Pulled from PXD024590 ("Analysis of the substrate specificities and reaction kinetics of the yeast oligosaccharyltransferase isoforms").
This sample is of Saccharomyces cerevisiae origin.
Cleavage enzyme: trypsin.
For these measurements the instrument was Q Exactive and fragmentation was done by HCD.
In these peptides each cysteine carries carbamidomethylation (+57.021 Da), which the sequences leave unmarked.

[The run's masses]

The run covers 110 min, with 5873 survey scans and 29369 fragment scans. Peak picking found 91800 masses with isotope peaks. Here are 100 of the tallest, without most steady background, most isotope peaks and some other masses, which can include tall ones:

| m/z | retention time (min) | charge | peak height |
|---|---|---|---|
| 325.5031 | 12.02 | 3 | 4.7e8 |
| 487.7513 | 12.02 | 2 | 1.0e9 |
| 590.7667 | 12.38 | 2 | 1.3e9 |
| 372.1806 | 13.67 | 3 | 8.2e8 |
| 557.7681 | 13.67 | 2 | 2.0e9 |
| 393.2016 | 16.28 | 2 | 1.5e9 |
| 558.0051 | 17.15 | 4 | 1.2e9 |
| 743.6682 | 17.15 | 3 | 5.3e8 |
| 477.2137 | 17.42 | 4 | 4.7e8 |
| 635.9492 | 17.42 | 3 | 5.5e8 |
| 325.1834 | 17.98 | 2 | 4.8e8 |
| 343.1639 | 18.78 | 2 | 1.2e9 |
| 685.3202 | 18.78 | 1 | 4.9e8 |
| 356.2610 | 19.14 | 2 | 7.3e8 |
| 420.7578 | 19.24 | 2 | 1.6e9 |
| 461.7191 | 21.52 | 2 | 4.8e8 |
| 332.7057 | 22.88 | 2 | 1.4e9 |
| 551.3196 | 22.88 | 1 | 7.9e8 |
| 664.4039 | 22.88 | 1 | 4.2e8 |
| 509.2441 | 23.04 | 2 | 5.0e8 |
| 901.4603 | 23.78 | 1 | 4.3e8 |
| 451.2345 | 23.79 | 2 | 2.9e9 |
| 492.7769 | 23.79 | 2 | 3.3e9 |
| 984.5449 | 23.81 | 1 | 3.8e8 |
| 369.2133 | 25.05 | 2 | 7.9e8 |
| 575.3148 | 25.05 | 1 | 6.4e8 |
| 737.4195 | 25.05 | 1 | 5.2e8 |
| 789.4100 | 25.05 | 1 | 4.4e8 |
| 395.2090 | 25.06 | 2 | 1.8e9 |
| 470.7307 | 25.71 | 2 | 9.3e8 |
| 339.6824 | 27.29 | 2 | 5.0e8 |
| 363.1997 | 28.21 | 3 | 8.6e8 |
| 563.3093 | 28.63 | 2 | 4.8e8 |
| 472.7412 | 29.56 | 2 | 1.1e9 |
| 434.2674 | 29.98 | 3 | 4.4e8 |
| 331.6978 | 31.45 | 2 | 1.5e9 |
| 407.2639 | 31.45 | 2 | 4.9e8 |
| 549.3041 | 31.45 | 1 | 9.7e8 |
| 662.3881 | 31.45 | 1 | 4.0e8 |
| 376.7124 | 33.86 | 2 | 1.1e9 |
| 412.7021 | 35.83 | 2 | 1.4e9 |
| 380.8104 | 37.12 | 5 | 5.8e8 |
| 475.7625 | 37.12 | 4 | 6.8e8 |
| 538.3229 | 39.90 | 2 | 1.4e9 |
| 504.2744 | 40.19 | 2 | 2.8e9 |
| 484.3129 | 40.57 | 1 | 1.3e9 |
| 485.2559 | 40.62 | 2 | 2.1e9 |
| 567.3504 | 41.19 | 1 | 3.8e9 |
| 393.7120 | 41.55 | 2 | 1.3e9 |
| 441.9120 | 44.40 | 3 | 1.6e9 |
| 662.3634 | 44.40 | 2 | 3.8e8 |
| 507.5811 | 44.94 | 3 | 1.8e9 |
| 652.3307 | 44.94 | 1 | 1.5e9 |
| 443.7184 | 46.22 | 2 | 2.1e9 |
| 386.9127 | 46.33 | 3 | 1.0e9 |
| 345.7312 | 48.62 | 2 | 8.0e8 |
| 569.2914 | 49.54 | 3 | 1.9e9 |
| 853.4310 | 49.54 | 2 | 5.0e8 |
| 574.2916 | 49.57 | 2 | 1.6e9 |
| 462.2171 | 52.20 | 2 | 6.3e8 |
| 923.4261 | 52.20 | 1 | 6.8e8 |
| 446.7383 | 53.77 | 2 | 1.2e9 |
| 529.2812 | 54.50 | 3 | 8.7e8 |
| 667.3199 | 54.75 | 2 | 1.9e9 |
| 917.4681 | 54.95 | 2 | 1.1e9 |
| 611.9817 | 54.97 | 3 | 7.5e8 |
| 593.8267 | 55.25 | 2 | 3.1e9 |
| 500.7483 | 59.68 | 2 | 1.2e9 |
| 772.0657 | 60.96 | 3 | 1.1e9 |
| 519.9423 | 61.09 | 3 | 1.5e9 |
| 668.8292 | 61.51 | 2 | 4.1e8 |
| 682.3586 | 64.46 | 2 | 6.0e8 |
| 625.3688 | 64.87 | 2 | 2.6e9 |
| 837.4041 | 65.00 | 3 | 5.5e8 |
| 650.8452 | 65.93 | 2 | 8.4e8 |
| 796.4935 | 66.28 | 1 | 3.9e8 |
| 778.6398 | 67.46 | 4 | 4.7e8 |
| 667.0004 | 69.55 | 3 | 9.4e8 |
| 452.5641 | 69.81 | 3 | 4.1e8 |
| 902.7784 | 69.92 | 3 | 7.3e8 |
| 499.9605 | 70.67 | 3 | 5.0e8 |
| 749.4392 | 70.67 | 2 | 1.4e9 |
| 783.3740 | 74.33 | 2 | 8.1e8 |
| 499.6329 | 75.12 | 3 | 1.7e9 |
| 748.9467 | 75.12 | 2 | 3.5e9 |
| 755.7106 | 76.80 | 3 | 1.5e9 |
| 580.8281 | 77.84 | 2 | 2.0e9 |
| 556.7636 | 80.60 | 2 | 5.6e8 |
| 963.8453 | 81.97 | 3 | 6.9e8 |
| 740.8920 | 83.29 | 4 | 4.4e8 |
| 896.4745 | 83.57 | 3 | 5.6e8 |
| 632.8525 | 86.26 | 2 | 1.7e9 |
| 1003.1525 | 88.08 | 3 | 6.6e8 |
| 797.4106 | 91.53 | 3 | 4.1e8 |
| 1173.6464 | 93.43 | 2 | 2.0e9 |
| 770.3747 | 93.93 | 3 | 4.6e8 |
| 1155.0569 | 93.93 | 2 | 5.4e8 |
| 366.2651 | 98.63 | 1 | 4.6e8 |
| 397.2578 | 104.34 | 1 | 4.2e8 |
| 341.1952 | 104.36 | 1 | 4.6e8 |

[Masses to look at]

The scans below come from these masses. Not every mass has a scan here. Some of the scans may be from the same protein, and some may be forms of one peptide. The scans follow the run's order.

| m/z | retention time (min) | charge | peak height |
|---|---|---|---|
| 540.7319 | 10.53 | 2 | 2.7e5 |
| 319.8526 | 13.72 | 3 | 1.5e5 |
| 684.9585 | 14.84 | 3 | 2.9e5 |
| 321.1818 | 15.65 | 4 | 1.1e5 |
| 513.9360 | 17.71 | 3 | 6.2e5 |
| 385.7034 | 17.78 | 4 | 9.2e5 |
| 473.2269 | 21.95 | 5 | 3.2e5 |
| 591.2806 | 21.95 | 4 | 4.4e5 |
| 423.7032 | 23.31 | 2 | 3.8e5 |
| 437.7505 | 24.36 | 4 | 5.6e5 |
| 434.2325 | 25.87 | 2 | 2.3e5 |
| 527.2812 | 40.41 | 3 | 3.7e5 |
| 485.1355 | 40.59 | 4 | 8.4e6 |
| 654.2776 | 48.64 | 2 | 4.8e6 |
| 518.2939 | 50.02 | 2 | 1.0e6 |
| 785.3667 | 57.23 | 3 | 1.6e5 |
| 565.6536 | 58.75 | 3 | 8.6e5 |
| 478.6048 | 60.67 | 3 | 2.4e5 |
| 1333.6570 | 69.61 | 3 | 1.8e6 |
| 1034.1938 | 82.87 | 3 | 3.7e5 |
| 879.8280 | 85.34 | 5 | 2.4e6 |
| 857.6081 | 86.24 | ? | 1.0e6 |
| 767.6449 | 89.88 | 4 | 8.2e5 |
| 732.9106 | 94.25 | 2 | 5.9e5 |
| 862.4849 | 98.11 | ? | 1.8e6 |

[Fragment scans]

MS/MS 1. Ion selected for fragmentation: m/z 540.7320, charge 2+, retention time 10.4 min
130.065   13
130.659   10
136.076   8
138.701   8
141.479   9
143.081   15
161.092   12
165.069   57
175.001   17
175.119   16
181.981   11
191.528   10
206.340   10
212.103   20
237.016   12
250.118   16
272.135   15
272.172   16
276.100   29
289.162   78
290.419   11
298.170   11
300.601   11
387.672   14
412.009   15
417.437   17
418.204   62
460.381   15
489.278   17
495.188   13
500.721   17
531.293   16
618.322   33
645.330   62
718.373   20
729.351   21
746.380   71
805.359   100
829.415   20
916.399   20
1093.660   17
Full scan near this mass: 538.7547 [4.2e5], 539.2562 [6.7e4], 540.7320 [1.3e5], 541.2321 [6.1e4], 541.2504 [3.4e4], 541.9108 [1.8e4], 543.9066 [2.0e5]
What it could be:
1. M[Oxidation]QCNLENR (confidence 99%)
Protein: MAP-homologous protein 1 (MHP1, P43638)
Peak annotations: 175.119 y1; 212.103 b2-64; 272.135 y2-17; 276.100 b2; 289.162 y2; 418.204 y3; 531.293 y4; 645.330 y5; 805.359 y6; 916.399 y7-17

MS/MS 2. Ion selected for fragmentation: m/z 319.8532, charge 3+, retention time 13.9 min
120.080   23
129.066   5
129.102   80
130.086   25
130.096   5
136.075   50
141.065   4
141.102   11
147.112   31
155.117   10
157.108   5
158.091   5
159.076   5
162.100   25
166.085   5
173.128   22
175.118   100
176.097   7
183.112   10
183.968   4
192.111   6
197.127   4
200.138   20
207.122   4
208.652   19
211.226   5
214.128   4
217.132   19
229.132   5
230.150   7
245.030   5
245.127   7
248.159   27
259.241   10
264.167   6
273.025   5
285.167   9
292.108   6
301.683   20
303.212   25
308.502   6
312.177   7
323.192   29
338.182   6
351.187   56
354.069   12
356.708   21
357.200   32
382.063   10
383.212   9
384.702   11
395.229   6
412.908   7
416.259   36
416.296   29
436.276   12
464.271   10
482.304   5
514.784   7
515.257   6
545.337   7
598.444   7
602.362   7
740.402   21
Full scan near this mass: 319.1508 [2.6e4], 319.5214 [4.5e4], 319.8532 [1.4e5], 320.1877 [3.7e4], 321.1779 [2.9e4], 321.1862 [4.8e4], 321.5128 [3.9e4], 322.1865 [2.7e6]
What it could be:
1. NIQGELKR (confidence 80%)
Protein: MAP-homologous protein 1 (MHP1, P43638), if the peptide is right
Peak annotations: 157.108 y1-18; 158.091 y1-17; 175.118 y1; 200.138 a2; 208.652 y3^2; 264.167 y4-18^2; 301.683 y5^2; 303.212 y2; 338.182 b3-18; 356.708 y6-18^2; 357.200 y6-17^2; 383.212 b7-18^2; 416.296 y3; 545.337 y4; 602.362 y5

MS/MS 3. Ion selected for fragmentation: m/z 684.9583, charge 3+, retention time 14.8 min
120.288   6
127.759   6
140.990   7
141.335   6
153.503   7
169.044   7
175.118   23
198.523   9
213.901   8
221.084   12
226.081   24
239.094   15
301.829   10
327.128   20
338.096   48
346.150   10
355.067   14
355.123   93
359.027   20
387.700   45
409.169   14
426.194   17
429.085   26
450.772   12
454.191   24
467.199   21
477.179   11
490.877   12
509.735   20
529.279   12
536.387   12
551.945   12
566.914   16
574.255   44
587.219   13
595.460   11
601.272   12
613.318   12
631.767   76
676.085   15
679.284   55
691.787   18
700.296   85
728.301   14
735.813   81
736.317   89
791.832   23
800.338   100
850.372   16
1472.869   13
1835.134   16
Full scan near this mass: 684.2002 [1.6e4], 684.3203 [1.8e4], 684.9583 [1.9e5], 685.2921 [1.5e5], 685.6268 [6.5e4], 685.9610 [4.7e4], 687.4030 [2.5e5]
What it could be:
1. [Gln->pyro-Glu]-QNEVEAHDEEDNNSQRR (confidence 99%)
Protein: MAP-homologous protein 1 (MHP1, P43638)
Peak annotations: 175.118 y1; 226.081 b2; 327.128 a3; 338.096 b3-17; 355.123 b3; 387.700 y6^2; 426.194 a4; 454.191 b4; 509.735 y8^2; 529.279 y4-17; 566.914 y14^3; 574.255 y9^2; 631.767 y10^2; 679.284 precursor-17^3; 691.787 y11-17^2; 700.296 y11^2; 735.813 y12^2; 736.317 y12^2+i; 800.338 y13^2

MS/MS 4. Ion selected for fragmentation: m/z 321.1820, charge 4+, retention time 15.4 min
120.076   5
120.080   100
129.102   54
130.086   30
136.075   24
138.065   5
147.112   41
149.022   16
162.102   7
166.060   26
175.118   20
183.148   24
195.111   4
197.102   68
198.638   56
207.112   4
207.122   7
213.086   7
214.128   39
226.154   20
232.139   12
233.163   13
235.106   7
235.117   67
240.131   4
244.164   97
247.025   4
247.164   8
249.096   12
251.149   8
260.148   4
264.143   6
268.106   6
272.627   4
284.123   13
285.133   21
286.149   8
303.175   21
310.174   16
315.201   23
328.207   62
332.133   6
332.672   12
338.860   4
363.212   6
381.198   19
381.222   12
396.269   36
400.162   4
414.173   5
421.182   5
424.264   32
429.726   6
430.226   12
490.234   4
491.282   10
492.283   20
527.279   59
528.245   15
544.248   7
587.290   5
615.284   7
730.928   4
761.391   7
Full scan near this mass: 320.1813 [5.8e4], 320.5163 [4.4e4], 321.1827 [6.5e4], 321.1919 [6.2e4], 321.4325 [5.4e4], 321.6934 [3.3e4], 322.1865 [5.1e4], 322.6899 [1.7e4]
What it could be:
1. GRPIPPHPDAPK (confidence 99%)
Protein: MAP-homologous protein 1 (MHP1, P43638)
Peak annotations: 129.102 y1-18; 130.086 y1-17; 147.112 y1; 197.102 b2-17; 214.128 b2; 226.154 y2-18; 244.164 y2; 264.143 y5^2; 284.123 int PDA; 315.201 y3; 332.672 y6^2; 381.198 y7^2; 396.269 a4; 421.182 int HPDA; 424.264 b4; 429.726 y8^2; 430.226 y4; 527.279 y5; 544.248 int PPHPD; 615.284 int PPHPDA; 761.391 y7

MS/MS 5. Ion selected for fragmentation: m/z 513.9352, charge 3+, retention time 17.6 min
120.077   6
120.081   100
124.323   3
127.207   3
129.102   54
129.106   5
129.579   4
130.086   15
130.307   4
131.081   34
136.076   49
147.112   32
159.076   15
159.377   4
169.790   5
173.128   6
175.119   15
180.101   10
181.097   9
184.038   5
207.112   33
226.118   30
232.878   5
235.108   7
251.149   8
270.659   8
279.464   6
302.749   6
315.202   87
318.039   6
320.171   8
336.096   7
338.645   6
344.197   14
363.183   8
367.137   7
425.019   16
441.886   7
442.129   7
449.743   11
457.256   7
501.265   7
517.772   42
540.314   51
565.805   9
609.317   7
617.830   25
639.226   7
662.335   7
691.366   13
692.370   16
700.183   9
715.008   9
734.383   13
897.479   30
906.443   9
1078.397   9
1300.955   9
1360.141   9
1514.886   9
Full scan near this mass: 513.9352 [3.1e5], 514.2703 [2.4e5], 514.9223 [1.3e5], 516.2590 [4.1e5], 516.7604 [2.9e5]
What it could be:
1. ASFSLHNDKPQPAK (confidence 99%)
Protein: MAP-homologous protein 1 (MHP1, P43638)
Peak annotations: 120.081 immonium F; 129.102 y1-18; 130.086 y1-17; 131.081 a2; 147.112 y1; 159.076 b2; 207.112 int SF-28; 226.118 int PQ; 235.108 int SF; 251.149 int LH; 270.659 y5^2; 315.202 y3; 367.137 int HND; 517.772 y9^2; 540.314 y5; 565.805 y10-17^2; 609.317 y11-17^2; 617.830 y11^2; 691.366 y12^2; 897.479 y8

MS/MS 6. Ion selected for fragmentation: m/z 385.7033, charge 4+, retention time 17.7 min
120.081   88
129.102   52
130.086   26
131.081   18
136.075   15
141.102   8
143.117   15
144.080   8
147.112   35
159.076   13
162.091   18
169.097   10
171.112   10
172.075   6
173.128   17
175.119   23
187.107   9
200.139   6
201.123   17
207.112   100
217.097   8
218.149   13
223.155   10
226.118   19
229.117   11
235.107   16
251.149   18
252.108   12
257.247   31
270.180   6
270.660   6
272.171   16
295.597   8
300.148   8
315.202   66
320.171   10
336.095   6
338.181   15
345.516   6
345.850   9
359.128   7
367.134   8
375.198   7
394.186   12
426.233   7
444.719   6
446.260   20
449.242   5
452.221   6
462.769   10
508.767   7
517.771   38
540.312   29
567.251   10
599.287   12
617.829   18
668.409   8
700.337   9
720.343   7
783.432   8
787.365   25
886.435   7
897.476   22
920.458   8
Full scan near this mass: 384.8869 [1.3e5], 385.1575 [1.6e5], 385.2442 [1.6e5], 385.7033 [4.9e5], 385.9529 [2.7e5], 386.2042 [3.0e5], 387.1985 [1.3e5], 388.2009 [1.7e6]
Same neutral mass as scan 5, at another charge and at about the same time. Shared peaks include scan 5's b2, y1, y3, y5, y5^2, y8, y9^2 and y11^2.
What it could be:
1. ASFSLHNDKPQPAK (confidence 99%)
Protein: MAP-homologous protein 1 (MHP1, P43638)
Peak annotations: 120.081 immonium F; 129.102 y1-18; 130.086 y1-17; 131.081 a2; 147.112 y1; 159.076 b2; 200.139 y2-18; 201.123 y2-17; 218.149 y2; 270.660 y5^2; 315.202 y3; 320.171 int SLH-18; 338.181 int SLH; 345.516 y9^3; 367.134 int HND; 426.233 y4-17; 449.242 y8^2; 452.221 int SLHN; 508.767 y9-18^2; 517.771 y9^2; 540.312 y5; 617.829 y11^2; 668.409 y6; 783.432 y7; 897.476 y8

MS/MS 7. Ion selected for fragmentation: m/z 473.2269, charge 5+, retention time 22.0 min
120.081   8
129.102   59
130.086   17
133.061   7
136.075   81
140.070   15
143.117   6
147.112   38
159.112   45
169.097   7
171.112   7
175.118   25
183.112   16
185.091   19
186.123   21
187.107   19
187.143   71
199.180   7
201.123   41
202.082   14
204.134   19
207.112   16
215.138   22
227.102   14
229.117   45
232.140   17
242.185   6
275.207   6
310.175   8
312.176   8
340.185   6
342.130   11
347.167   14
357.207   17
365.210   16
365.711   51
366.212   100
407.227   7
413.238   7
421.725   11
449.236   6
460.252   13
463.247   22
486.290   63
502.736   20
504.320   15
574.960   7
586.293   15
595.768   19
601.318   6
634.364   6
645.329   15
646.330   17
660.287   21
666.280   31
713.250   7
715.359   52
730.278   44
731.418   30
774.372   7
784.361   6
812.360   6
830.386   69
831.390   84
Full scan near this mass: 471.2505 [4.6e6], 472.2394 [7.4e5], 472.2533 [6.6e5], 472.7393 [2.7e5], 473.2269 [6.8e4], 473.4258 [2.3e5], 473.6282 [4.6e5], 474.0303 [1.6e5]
What it could be:
1. SVVETNLSNVEADSGHHHHHR (confidence 90%)
Protein: MAP-homologous protein 1 (MHP1, P43638)
Peak annotations: 159.112 a2; 169.097 b2-18; 175.118 y1; 187.107 b2; 312.176 y2; 449.236 y3; 502.736 y8^2; 586.293 y4; 595.768 y10^2; 660.287 y11^2

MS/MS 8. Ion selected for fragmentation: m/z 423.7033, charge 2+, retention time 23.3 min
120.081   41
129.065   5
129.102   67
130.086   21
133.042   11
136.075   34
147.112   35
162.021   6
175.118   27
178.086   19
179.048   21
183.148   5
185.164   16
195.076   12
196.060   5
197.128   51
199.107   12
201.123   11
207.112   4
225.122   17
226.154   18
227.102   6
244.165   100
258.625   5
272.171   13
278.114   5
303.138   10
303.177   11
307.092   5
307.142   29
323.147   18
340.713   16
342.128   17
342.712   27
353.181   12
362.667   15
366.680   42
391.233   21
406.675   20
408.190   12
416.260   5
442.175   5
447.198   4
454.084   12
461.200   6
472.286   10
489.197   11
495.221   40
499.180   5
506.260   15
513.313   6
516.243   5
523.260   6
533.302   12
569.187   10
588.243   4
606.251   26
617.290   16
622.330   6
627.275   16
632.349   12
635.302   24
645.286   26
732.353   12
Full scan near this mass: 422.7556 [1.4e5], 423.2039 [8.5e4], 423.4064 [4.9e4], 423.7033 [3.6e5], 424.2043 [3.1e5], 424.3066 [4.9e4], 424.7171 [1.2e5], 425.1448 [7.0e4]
What it could be:
1. NPEDFPK (confidence 99%)
Protein: Protein transport protein TIP20 (TIP20, P33891)
Peak annotations: 120.081 immonium F; 129.102 y1-18; 130.086 y1-17; 147.112 y1; 195.076 b2-17; 226.154 y2-18; 244.165 y2; 342.128 int PED; 366.680 y6^2; 391.233 y3; 489.197 int PEDF; 506.260 y4; 617.290 y5-18; 635.302 y5; 732.353 y6

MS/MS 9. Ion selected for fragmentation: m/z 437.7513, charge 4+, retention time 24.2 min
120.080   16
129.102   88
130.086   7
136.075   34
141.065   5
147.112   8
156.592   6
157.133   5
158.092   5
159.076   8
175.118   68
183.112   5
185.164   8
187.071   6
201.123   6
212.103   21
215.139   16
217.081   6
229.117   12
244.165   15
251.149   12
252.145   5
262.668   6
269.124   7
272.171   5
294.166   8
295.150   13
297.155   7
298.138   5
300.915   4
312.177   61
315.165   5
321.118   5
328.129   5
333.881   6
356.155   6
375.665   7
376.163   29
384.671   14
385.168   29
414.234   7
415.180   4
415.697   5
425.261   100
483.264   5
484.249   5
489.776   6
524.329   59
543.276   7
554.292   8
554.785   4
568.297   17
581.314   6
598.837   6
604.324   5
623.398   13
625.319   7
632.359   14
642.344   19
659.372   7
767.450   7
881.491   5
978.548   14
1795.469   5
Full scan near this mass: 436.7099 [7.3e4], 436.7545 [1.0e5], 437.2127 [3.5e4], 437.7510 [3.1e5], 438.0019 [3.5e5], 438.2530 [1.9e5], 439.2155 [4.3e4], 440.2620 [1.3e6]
What it could be:
1. KGEVEVKPNGSVVIHR (confidence 99%)
Protein: MAP-homologous protein 1 (MHP1, P43638)
Peak annotations: 156.592 y2^2; 158.092 y1-17; 159.076 int GE-28; 175.118 y1; 187.071 int GE; 201.123 int EV-28; 212.103 int PN; 229.117 int EV; 251.149 int IH; 262.668 y4^2; 269.124 int PNG; 294.166 y2-18; 295.150 y2-17; 297.155 b3-18; 298.138 b3-17; 312.177 y2; 315.165 b3; 356.155 int PNGS; 414.234 b4; 415.180 int GEVE; 425.261 y3; 489.776 y9^2; 524.329 y4; 543.276 b5; 554.292 b11-18^2; 554.785 b11-17^2; 623.398 y5; 625.319 b6-17; 642.344 b6; 659.372 y12-17^2; 767.450 y7; 881.491 y8; 978.548 y9

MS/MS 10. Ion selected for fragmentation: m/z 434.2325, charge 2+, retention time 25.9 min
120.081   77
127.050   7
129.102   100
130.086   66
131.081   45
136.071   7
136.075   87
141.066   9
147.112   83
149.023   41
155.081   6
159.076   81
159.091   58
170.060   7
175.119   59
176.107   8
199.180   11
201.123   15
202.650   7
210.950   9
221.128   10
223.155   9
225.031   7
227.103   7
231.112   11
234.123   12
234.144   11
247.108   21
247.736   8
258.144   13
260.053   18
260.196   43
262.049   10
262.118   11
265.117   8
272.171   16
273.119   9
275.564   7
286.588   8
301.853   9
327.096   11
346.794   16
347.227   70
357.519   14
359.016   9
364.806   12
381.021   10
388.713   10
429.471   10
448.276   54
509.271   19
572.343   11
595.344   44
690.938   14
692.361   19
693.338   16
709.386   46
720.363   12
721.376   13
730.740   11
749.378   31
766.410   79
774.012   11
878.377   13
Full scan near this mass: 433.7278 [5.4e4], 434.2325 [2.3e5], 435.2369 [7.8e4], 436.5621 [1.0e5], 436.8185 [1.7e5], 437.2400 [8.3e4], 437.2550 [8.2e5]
What it could be:
1. TGNFTSLK (confidence 99%)
Protein: Protein transport protein TIP20 (TIP20, P33891)
Peak annotations: 120.081 immonium F; 129.102 y1-18; 130.086 y1-17; 131.081 a2; 141.066 b2-18; 147.112 y1; 159.076 b2; 201.123 int SL; 234.123 int NF-28; 260.196 y2; 262.118 int NF; 273.119 b3; 347.227 y3; 448.276 y4; 595.344 y5; 692.361 y6-17; 709.386 y6; 749.378 y7-17; 766.410 y7

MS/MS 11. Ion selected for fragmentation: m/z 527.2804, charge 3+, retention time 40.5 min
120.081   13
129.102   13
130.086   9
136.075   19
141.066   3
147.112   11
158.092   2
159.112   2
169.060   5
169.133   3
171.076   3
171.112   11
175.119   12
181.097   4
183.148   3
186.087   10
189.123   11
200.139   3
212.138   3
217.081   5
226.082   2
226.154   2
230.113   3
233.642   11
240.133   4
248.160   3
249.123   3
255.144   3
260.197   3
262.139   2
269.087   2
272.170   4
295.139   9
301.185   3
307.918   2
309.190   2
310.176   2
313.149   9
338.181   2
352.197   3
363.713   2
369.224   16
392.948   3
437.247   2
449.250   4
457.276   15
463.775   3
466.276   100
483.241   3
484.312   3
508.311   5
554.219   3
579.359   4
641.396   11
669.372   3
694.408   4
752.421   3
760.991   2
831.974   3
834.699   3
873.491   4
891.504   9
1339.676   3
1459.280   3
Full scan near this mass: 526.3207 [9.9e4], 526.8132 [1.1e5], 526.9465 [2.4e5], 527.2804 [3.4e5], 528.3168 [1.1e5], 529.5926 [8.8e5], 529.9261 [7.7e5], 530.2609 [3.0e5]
What it could be:
1. ANAGSTSVPTNIPPPR via the M+1 peak (confidence 90%)
Protein: MAP-homologous protein 1 (MHP1, P43638)
Peak annotations: 158.092 a2; 169.060 b2-17; 175.119 y1; 186.087 b2; 233.642 y4^2; 255.144 y2-17; 272.170 y2; 295.139 int PTN-18; 313.149 int PTN; 352.197 y3-17; 369.224 y3; 437.247 y8-18^2; 449.250 y4-17; 466.276 y4; 579.359 y5; 873.491 y8-18; 891.504 y8

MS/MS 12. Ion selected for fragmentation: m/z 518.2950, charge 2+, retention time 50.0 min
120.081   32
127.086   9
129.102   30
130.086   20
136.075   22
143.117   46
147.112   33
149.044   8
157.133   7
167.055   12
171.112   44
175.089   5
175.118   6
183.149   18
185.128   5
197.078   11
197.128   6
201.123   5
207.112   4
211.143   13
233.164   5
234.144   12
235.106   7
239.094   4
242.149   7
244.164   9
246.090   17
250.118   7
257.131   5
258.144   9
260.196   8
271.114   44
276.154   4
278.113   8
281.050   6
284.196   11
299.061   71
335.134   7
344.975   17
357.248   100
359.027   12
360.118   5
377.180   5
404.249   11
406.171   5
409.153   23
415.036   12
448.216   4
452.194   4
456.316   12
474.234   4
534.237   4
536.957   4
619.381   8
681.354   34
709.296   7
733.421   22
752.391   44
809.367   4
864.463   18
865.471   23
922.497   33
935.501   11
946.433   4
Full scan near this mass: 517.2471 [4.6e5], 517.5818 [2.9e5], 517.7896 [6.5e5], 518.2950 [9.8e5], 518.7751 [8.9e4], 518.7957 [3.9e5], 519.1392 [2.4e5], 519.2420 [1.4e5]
What it could be:
1. LGLAYNGLSK (confidence 99%)
Protein: MAP-homologous protein 1 (MHP1, P43638)
Peak annotations: 129.102 y1-18; 130.086 y1-17; 136.075 immonium Y; 143.117 a2; 147.112 y1; 171.112 b2; 234.144 y2; 242.149 int GLA; 258.144 int GLS; 284.196 b3; 335.134 int YNG; 404.249 y4; 406.171 int AYNG; 448.216 int YNGL; 681.354 y6; 752.391 y7; 865.471 y8; 922.497 y9

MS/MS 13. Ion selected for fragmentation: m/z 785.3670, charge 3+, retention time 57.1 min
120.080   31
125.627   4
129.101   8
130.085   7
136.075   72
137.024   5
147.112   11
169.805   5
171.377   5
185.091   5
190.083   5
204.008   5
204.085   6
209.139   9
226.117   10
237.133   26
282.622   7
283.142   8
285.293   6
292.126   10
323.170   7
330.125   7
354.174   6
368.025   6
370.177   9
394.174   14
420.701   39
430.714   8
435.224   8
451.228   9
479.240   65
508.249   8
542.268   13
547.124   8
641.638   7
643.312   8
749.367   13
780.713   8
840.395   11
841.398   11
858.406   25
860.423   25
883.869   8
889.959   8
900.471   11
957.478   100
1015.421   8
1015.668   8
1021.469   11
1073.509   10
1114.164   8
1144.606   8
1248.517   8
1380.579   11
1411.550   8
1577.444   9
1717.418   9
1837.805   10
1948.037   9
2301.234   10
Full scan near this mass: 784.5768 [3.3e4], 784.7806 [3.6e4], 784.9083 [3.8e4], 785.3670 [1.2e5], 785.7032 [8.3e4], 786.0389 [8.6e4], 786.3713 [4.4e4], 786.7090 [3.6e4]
What it could be:
1. HVSFATNTYFNDPPQQICSK (confidence 90%)
Protein: MAP-homologous protein 1 (MHP1, P43638)
Peak annotations: 120.080 immonium F; 129.101 y1-18; 130.085 y1-17; 136.075 immonium Y; 147.112 y1; 209.139 a2; 226.117 int PQ; 237.133 b2; 323.170 int PPQ; 354.174 int PQQ; 370.177 b7-18^2; 394.174 y3; 420.701 b8-18^2; 430.714 y7^2; 451.228 int PPQQ; 479.240 y8^2; 542.268 b5; 643.312 b6; 840.395 b8-18; 841.398 b8-18+i; 858.406 b8; 860.423 y7; 957.478 y8; 1021.469 b9; 1380.579 b12-17

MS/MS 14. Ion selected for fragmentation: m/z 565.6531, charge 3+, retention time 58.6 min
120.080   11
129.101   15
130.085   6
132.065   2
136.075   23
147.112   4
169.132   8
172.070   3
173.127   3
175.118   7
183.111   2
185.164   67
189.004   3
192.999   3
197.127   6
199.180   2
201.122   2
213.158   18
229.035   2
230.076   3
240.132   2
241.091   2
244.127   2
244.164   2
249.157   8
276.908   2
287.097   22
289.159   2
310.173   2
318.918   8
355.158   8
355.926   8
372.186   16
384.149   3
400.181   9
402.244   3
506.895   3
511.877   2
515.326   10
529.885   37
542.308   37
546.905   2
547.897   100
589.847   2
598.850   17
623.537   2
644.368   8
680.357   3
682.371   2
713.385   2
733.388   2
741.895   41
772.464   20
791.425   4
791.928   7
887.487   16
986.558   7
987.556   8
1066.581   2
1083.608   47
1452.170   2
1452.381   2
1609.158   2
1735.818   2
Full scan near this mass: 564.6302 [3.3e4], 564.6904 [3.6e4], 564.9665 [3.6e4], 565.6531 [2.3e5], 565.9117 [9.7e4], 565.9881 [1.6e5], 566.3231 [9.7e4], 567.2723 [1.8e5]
What it could be:
1. LVGGGDLPVDKEILNR (confidence 99%)
Protein: MAP-homologous protein 1 (MHP1, P43638)
Peak annotations: 169.132 int PV-28; 172.070 int GGG; 175.118 y1; 185.164 a2; 197.127 int PV; 213.158 b2; 230.076 int GGD; 244.127 int DK; 287.097 int GGGD; 289.159 y2; 402.244 y3; 515.326 y4; 542.308 y9^2; 589.847 y10-18^2; 598.850 y10^2; 644.368 y5; 682.371 int PVDKEI; 713.385 y13^2; 733.388 y14-17^2; 741.895 y14^2; 772.464 y6; 791.425 y15^2; 791.928 y15^2+i; 887.487 y7; 986.558 y8; 987.556 y8+i; 1066.581 y9-17; 1083.608 y9

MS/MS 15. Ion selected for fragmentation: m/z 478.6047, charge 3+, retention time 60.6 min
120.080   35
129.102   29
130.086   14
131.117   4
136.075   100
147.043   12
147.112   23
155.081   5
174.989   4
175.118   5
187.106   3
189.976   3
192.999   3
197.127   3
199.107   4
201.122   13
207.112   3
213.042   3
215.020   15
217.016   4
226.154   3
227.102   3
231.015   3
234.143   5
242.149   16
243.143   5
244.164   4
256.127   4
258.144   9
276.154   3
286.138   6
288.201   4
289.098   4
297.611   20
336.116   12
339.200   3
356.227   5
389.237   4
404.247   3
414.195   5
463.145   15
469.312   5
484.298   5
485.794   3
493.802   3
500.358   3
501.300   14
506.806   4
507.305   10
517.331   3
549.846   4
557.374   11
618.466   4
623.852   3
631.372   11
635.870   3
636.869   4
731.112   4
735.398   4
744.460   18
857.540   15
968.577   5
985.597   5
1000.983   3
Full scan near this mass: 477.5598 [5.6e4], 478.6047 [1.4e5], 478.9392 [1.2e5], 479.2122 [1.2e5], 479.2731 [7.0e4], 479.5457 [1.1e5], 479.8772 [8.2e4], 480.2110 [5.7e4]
What it could be:
1. YGDLQILNKLEK (confidence 99%)
Protein: Protein transport protein TIP20 (TIP20, P33891)
Peak annotations: 129.102 y1-18; 130.086 y1-17; 136.075 immonium Y; 147.112 y1; 242.149 int LQ; 243.143 int NK; 258.144 y2-18; 276.154 y2; 286.138 int GDL; 336.116 b3; 356.227 int LNK; 389.237 y3; 414.195 int GDLQ; 469.312 int ILNK; 484.298 y8-18^2; 517.331 y4; 549.846 y9^2; 631.372 y5; 635.870 y11^2; 744.460 y6; 857.540 y7; 968.577 y8-17; 985.597 y8

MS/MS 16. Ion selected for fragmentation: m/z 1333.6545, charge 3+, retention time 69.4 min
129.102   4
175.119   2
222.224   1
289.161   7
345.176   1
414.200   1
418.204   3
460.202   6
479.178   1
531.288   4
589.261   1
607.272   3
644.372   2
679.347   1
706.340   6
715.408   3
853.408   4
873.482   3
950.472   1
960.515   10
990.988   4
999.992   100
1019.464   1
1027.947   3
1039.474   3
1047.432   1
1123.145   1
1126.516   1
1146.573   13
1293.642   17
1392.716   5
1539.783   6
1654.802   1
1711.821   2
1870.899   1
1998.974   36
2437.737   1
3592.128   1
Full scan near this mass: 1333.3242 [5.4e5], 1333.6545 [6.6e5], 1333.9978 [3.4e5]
What it could be:
1. RAHHNPTYYGIEDDTSTAGVSEHLSSLIDSTLENLR (confidence 55%)
Peak annotations: 175.119 y1; 531.288 y4; 644.372 y5

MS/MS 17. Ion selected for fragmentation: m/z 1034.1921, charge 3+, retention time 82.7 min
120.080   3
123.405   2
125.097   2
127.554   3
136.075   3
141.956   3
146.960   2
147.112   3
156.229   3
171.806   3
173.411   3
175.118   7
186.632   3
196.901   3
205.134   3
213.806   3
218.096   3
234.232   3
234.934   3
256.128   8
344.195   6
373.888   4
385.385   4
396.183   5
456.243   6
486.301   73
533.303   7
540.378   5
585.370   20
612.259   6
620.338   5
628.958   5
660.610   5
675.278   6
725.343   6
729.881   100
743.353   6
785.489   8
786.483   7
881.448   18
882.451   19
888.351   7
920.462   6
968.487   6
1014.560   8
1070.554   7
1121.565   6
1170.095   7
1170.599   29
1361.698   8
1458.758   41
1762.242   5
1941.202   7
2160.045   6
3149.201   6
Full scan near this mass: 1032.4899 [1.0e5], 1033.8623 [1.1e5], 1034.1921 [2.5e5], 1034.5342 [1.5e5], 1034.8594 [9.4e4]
What it could be:
1. TATISAESPPPLQYNAPPSYNDTVVPLTR via the M+1 peak (confidence 80%)
2. TATISAESPPPLQYN[Deamidated]APPSYNDTVVPLTR (confidence 5%)
Either deamidation, or the instrument picked a heavier isotope.
Protein: MAP-homologous protein 1 (MHP1, P43638)
Peak annotations for the leading candidate: 136.075 immonium Y; 175.118 y1; 256.128 b3-18; 456.243 b5-18; 486.301 y4; 533.303 int PPPLQ; 585.370 y5; 729.881 y13^2; 743.353 b8-18; 785.489 y7; 1014.560 y9; 1121.565 y20^2; 1170.095 y21^2; 1170.599 y21^2+i; 1361.698 y12; 1458.758 y13

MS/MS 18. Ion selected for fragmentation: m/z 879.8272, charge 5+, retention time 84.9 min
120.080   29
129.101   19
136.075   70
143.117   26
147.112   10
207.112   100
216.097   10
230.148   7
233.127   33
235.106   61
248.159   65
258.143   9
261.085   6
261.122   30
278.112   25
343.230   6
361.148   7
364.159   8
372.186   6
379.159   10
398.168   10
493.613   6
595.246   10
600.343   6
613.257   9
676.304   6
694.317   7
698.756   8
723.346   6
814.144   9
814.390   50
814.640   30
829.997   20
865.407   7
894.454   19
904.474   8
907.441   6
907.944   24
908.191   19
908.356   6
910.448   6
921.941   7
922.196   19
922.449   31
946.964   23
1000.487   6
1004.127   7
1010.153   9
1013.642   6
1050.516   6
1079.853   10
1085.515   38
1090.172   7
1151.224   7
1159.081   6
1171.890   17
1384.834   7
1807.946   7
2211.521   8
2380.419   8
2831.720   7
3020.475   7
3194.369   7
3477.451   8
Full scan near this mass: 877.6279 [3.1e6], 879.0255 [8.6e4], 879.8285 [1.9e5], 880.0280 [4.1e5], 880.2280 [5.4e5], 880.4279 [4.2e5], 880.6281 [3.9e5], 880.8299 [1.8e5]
What it could be: none found

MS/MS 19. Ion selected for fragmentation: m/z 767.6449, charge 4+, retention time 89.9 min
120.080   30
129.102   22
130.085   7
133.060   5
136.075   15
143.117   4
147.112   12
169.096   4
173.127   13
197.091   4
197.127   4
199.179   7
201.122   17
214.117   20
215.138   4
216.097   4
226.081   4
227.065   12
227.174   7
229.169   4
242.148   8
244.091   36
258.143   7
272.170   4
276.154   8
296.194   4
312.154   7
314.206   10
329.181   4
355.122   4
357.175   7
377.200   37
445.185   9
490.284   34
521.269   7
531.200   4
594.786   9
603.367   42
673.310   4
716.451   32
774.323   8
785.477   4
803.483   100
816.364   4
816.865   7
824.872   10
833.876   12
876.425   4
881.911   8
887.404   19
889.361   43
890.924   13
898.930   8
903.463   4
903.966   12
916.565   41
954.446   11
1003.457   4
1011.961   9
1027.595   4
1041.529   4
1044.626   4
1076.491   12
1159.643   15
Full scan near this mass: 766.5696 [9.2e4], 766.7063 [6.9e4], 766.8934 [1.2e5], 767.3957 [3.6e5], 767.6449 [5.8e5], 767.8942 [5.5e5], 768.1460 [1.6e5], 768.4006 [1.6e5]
What it could be:
1. VNSDDKDIKDSQFSSLQDQLSLLLTEK via the M+1 peak (confidence 99%)
Protein: MAP-homologous protein 1 (MHP1, P43638)
Peak annotations: 120.080 immonium F; 129.102 y1-18; 130.085 y1-17; 147.112 y1; 173.127 int SL-28; 197.091 b2-17; 197.127 int LT-18; 199.179 int LL-28; 201.122 int SL; 214.117 b2; 215.138 int LT; 216.097 int SQ; 227.174 int LL; 242.148 int LQ; 244.091 int QD; 258.143 y2-18; 276.154 y2; 296.194 int LSL-18; 314.206 int LSL; 329.181 int SLQ; 357.175 int LQD; 377.200 y3; 490.284 y4; 531.200 b5; 603.367 y5; 673.310 b12^2; 716.451 y6; 774.323 b7; 785.477 y7-18; 803.483 y7; 824.872 b15-18^2; 833.876 b15^2; 881.911 b16-17^2; 887.404 b8; 916.565 y8; 954.446 b17^2; 1011.961 b18^2; 1027.595 y9-17; 1044.626 y9; 1159.643 y10

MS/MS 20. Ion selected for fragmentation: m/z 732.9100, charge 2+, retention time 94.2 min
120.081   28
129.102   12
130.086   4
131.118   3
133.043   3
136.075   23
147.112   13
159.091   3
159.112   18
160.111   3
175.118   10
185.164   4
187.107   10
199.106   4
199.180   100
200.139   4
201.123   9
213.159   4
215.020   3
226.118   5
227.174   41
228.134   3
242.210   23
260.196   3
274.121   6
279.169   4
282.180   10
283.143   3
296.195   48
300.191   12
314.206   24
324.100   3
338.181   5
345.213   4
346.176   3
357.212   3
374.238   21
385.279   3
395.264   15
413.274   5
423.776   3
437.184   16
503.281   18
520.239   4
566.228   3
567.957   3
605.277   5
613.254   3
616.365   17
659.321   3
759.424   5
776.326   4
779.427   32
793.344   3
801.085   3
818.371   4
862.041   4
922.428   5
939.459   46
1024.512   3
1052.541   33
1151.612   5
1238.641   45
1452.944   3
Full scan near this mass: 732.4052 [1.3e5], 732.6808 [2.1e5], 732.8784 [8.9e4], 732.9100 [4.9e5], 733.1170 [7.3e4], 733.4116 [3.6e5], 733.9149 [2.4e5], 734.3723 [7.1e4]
What it could be:
1. LISVLCYLENLK (confidence 99%)
Protein: MAP-homologous protein 1 (MHP1, P43638)
Peak annotations: 129.102 y1-18; 130.086 y1-17; 133.043 immonium C(cam); 136.075 immonium Y; 147.112 y1; 159.112 int SV-28; 185.164 int VL-28; 187.107 int SV; 199.180 a2; 200.139 int NL-28; 201.123 int IS; 213.159 int VL; 227.174 b2; 228.134 int NL; 260.196 y2; 274.121 int LC; 282.180 int ISV-18; 296.195 b3-18; 300.191 int ISV; 314.206 b3; 324.100 int CY; 357.212 y3-17; 374.238 y3; 385.279 a4; 395.264 b4-18; 413.274 b4; 437.184 int LCY; 503.281 y4; 520.239 int YLEN; 566.228 int CYLE; 616.365 y5; 779.427 y6; 922.428 y7-17; 939.459 y7; 1052.541 y8; 1151.612 y9; 1238.641 y10

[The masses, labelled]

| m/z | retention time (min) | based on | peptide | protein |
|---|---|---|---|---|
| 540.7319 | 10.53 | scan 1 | M[Oxidation]QCNLENR | MHP1 |
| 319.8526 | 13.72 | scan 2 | NIQGELKR (uncertain) | MHP1, if the peptide is right |
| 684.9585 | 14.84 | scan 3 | [Gln->pyro-Glu]-QNEVEAHDEEDNNSQRR | MHP1 |
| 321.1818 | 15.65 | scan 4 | GRPIPPHPDAPK | MHP1 |
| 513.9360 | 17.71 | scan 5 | ASFSLHNDKPQPAK | MHP1 |
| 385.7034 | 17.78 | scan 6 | ASFSLHNDKPQPAK | MHP1 |
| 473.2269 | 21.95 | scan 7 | SVVETNLSNVEADSGHHHHHR | MHP1 |
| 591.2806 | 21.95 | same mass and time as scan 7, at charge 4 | SVVETNLSNVEADSGHHHHHR | MHP1 |
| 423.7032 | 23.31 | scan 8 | NPEDFPK | TIP20 |
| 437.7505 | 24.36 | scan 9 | KGEVEVKPNGSVVIHR | MHP1 |
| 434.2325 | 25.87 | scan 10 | TGNFTSLK | TIP20 |
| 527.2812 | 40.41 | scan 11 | ANAGSTSVPTNIPPPR via the M+1 peak | MHP1 |
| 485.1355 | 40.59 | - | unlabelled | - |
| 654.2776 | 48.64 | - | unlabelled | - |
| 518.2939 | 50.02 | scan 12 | LGLAYNGLSK | MHP1 |
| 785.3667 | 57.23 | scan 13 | HVSFATNTYFNDPPQQICSK | MHP1 |
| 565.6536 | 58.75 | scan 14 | LVGGGDLPVDKEILNR | MHP1 |
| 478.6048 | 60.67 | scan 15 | YGDLQILNKLEK | TIP20 |
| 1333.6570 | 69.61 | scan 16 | RAHHNPTYYGIEDDTSTAGVSEHLSSLIDSTLENLR (uncertain) | - |
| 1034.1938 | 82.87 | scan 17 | TATISAESPPPLQYNAPPSYNDTVVPLTR via the M+1 peak (uncertain) | MHP1 |
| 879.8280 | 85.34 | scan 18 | unlabelled | - |
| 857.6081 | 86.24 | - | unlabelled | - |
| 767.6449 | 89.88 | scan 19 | VNSDDKDIKDSQFSSLQDQLSLLLTEK via the M+1 peak | MHP1 |
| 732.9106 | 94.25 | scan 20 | LISVLCYLENLK | MHP1 |
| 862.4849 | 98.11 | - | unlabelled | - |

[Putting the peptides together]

- Scans 1, 3, 4, 5, 6, 7, 9, 11, 12, 13, 14, 17, 19 and 20: 13 peptides of MAP-homologous protein 1 (MHP1, P43638). These scans cover residues 93-108, 113-133, 191-219, 308-321, 332-343, 448-467, 471-486, 534-550, 782-789, 836-845, 920-931, 1048-1074 and 1252-1267 of its 1398 residues. Scan 2 may belong here too.
- Scans 8, 10 and 15: 3 peptides of Protein transport protein TIP20 (TIP20, P33891). These scans cover residues 69-80, 382-388 and 668-675 of its 701 residues.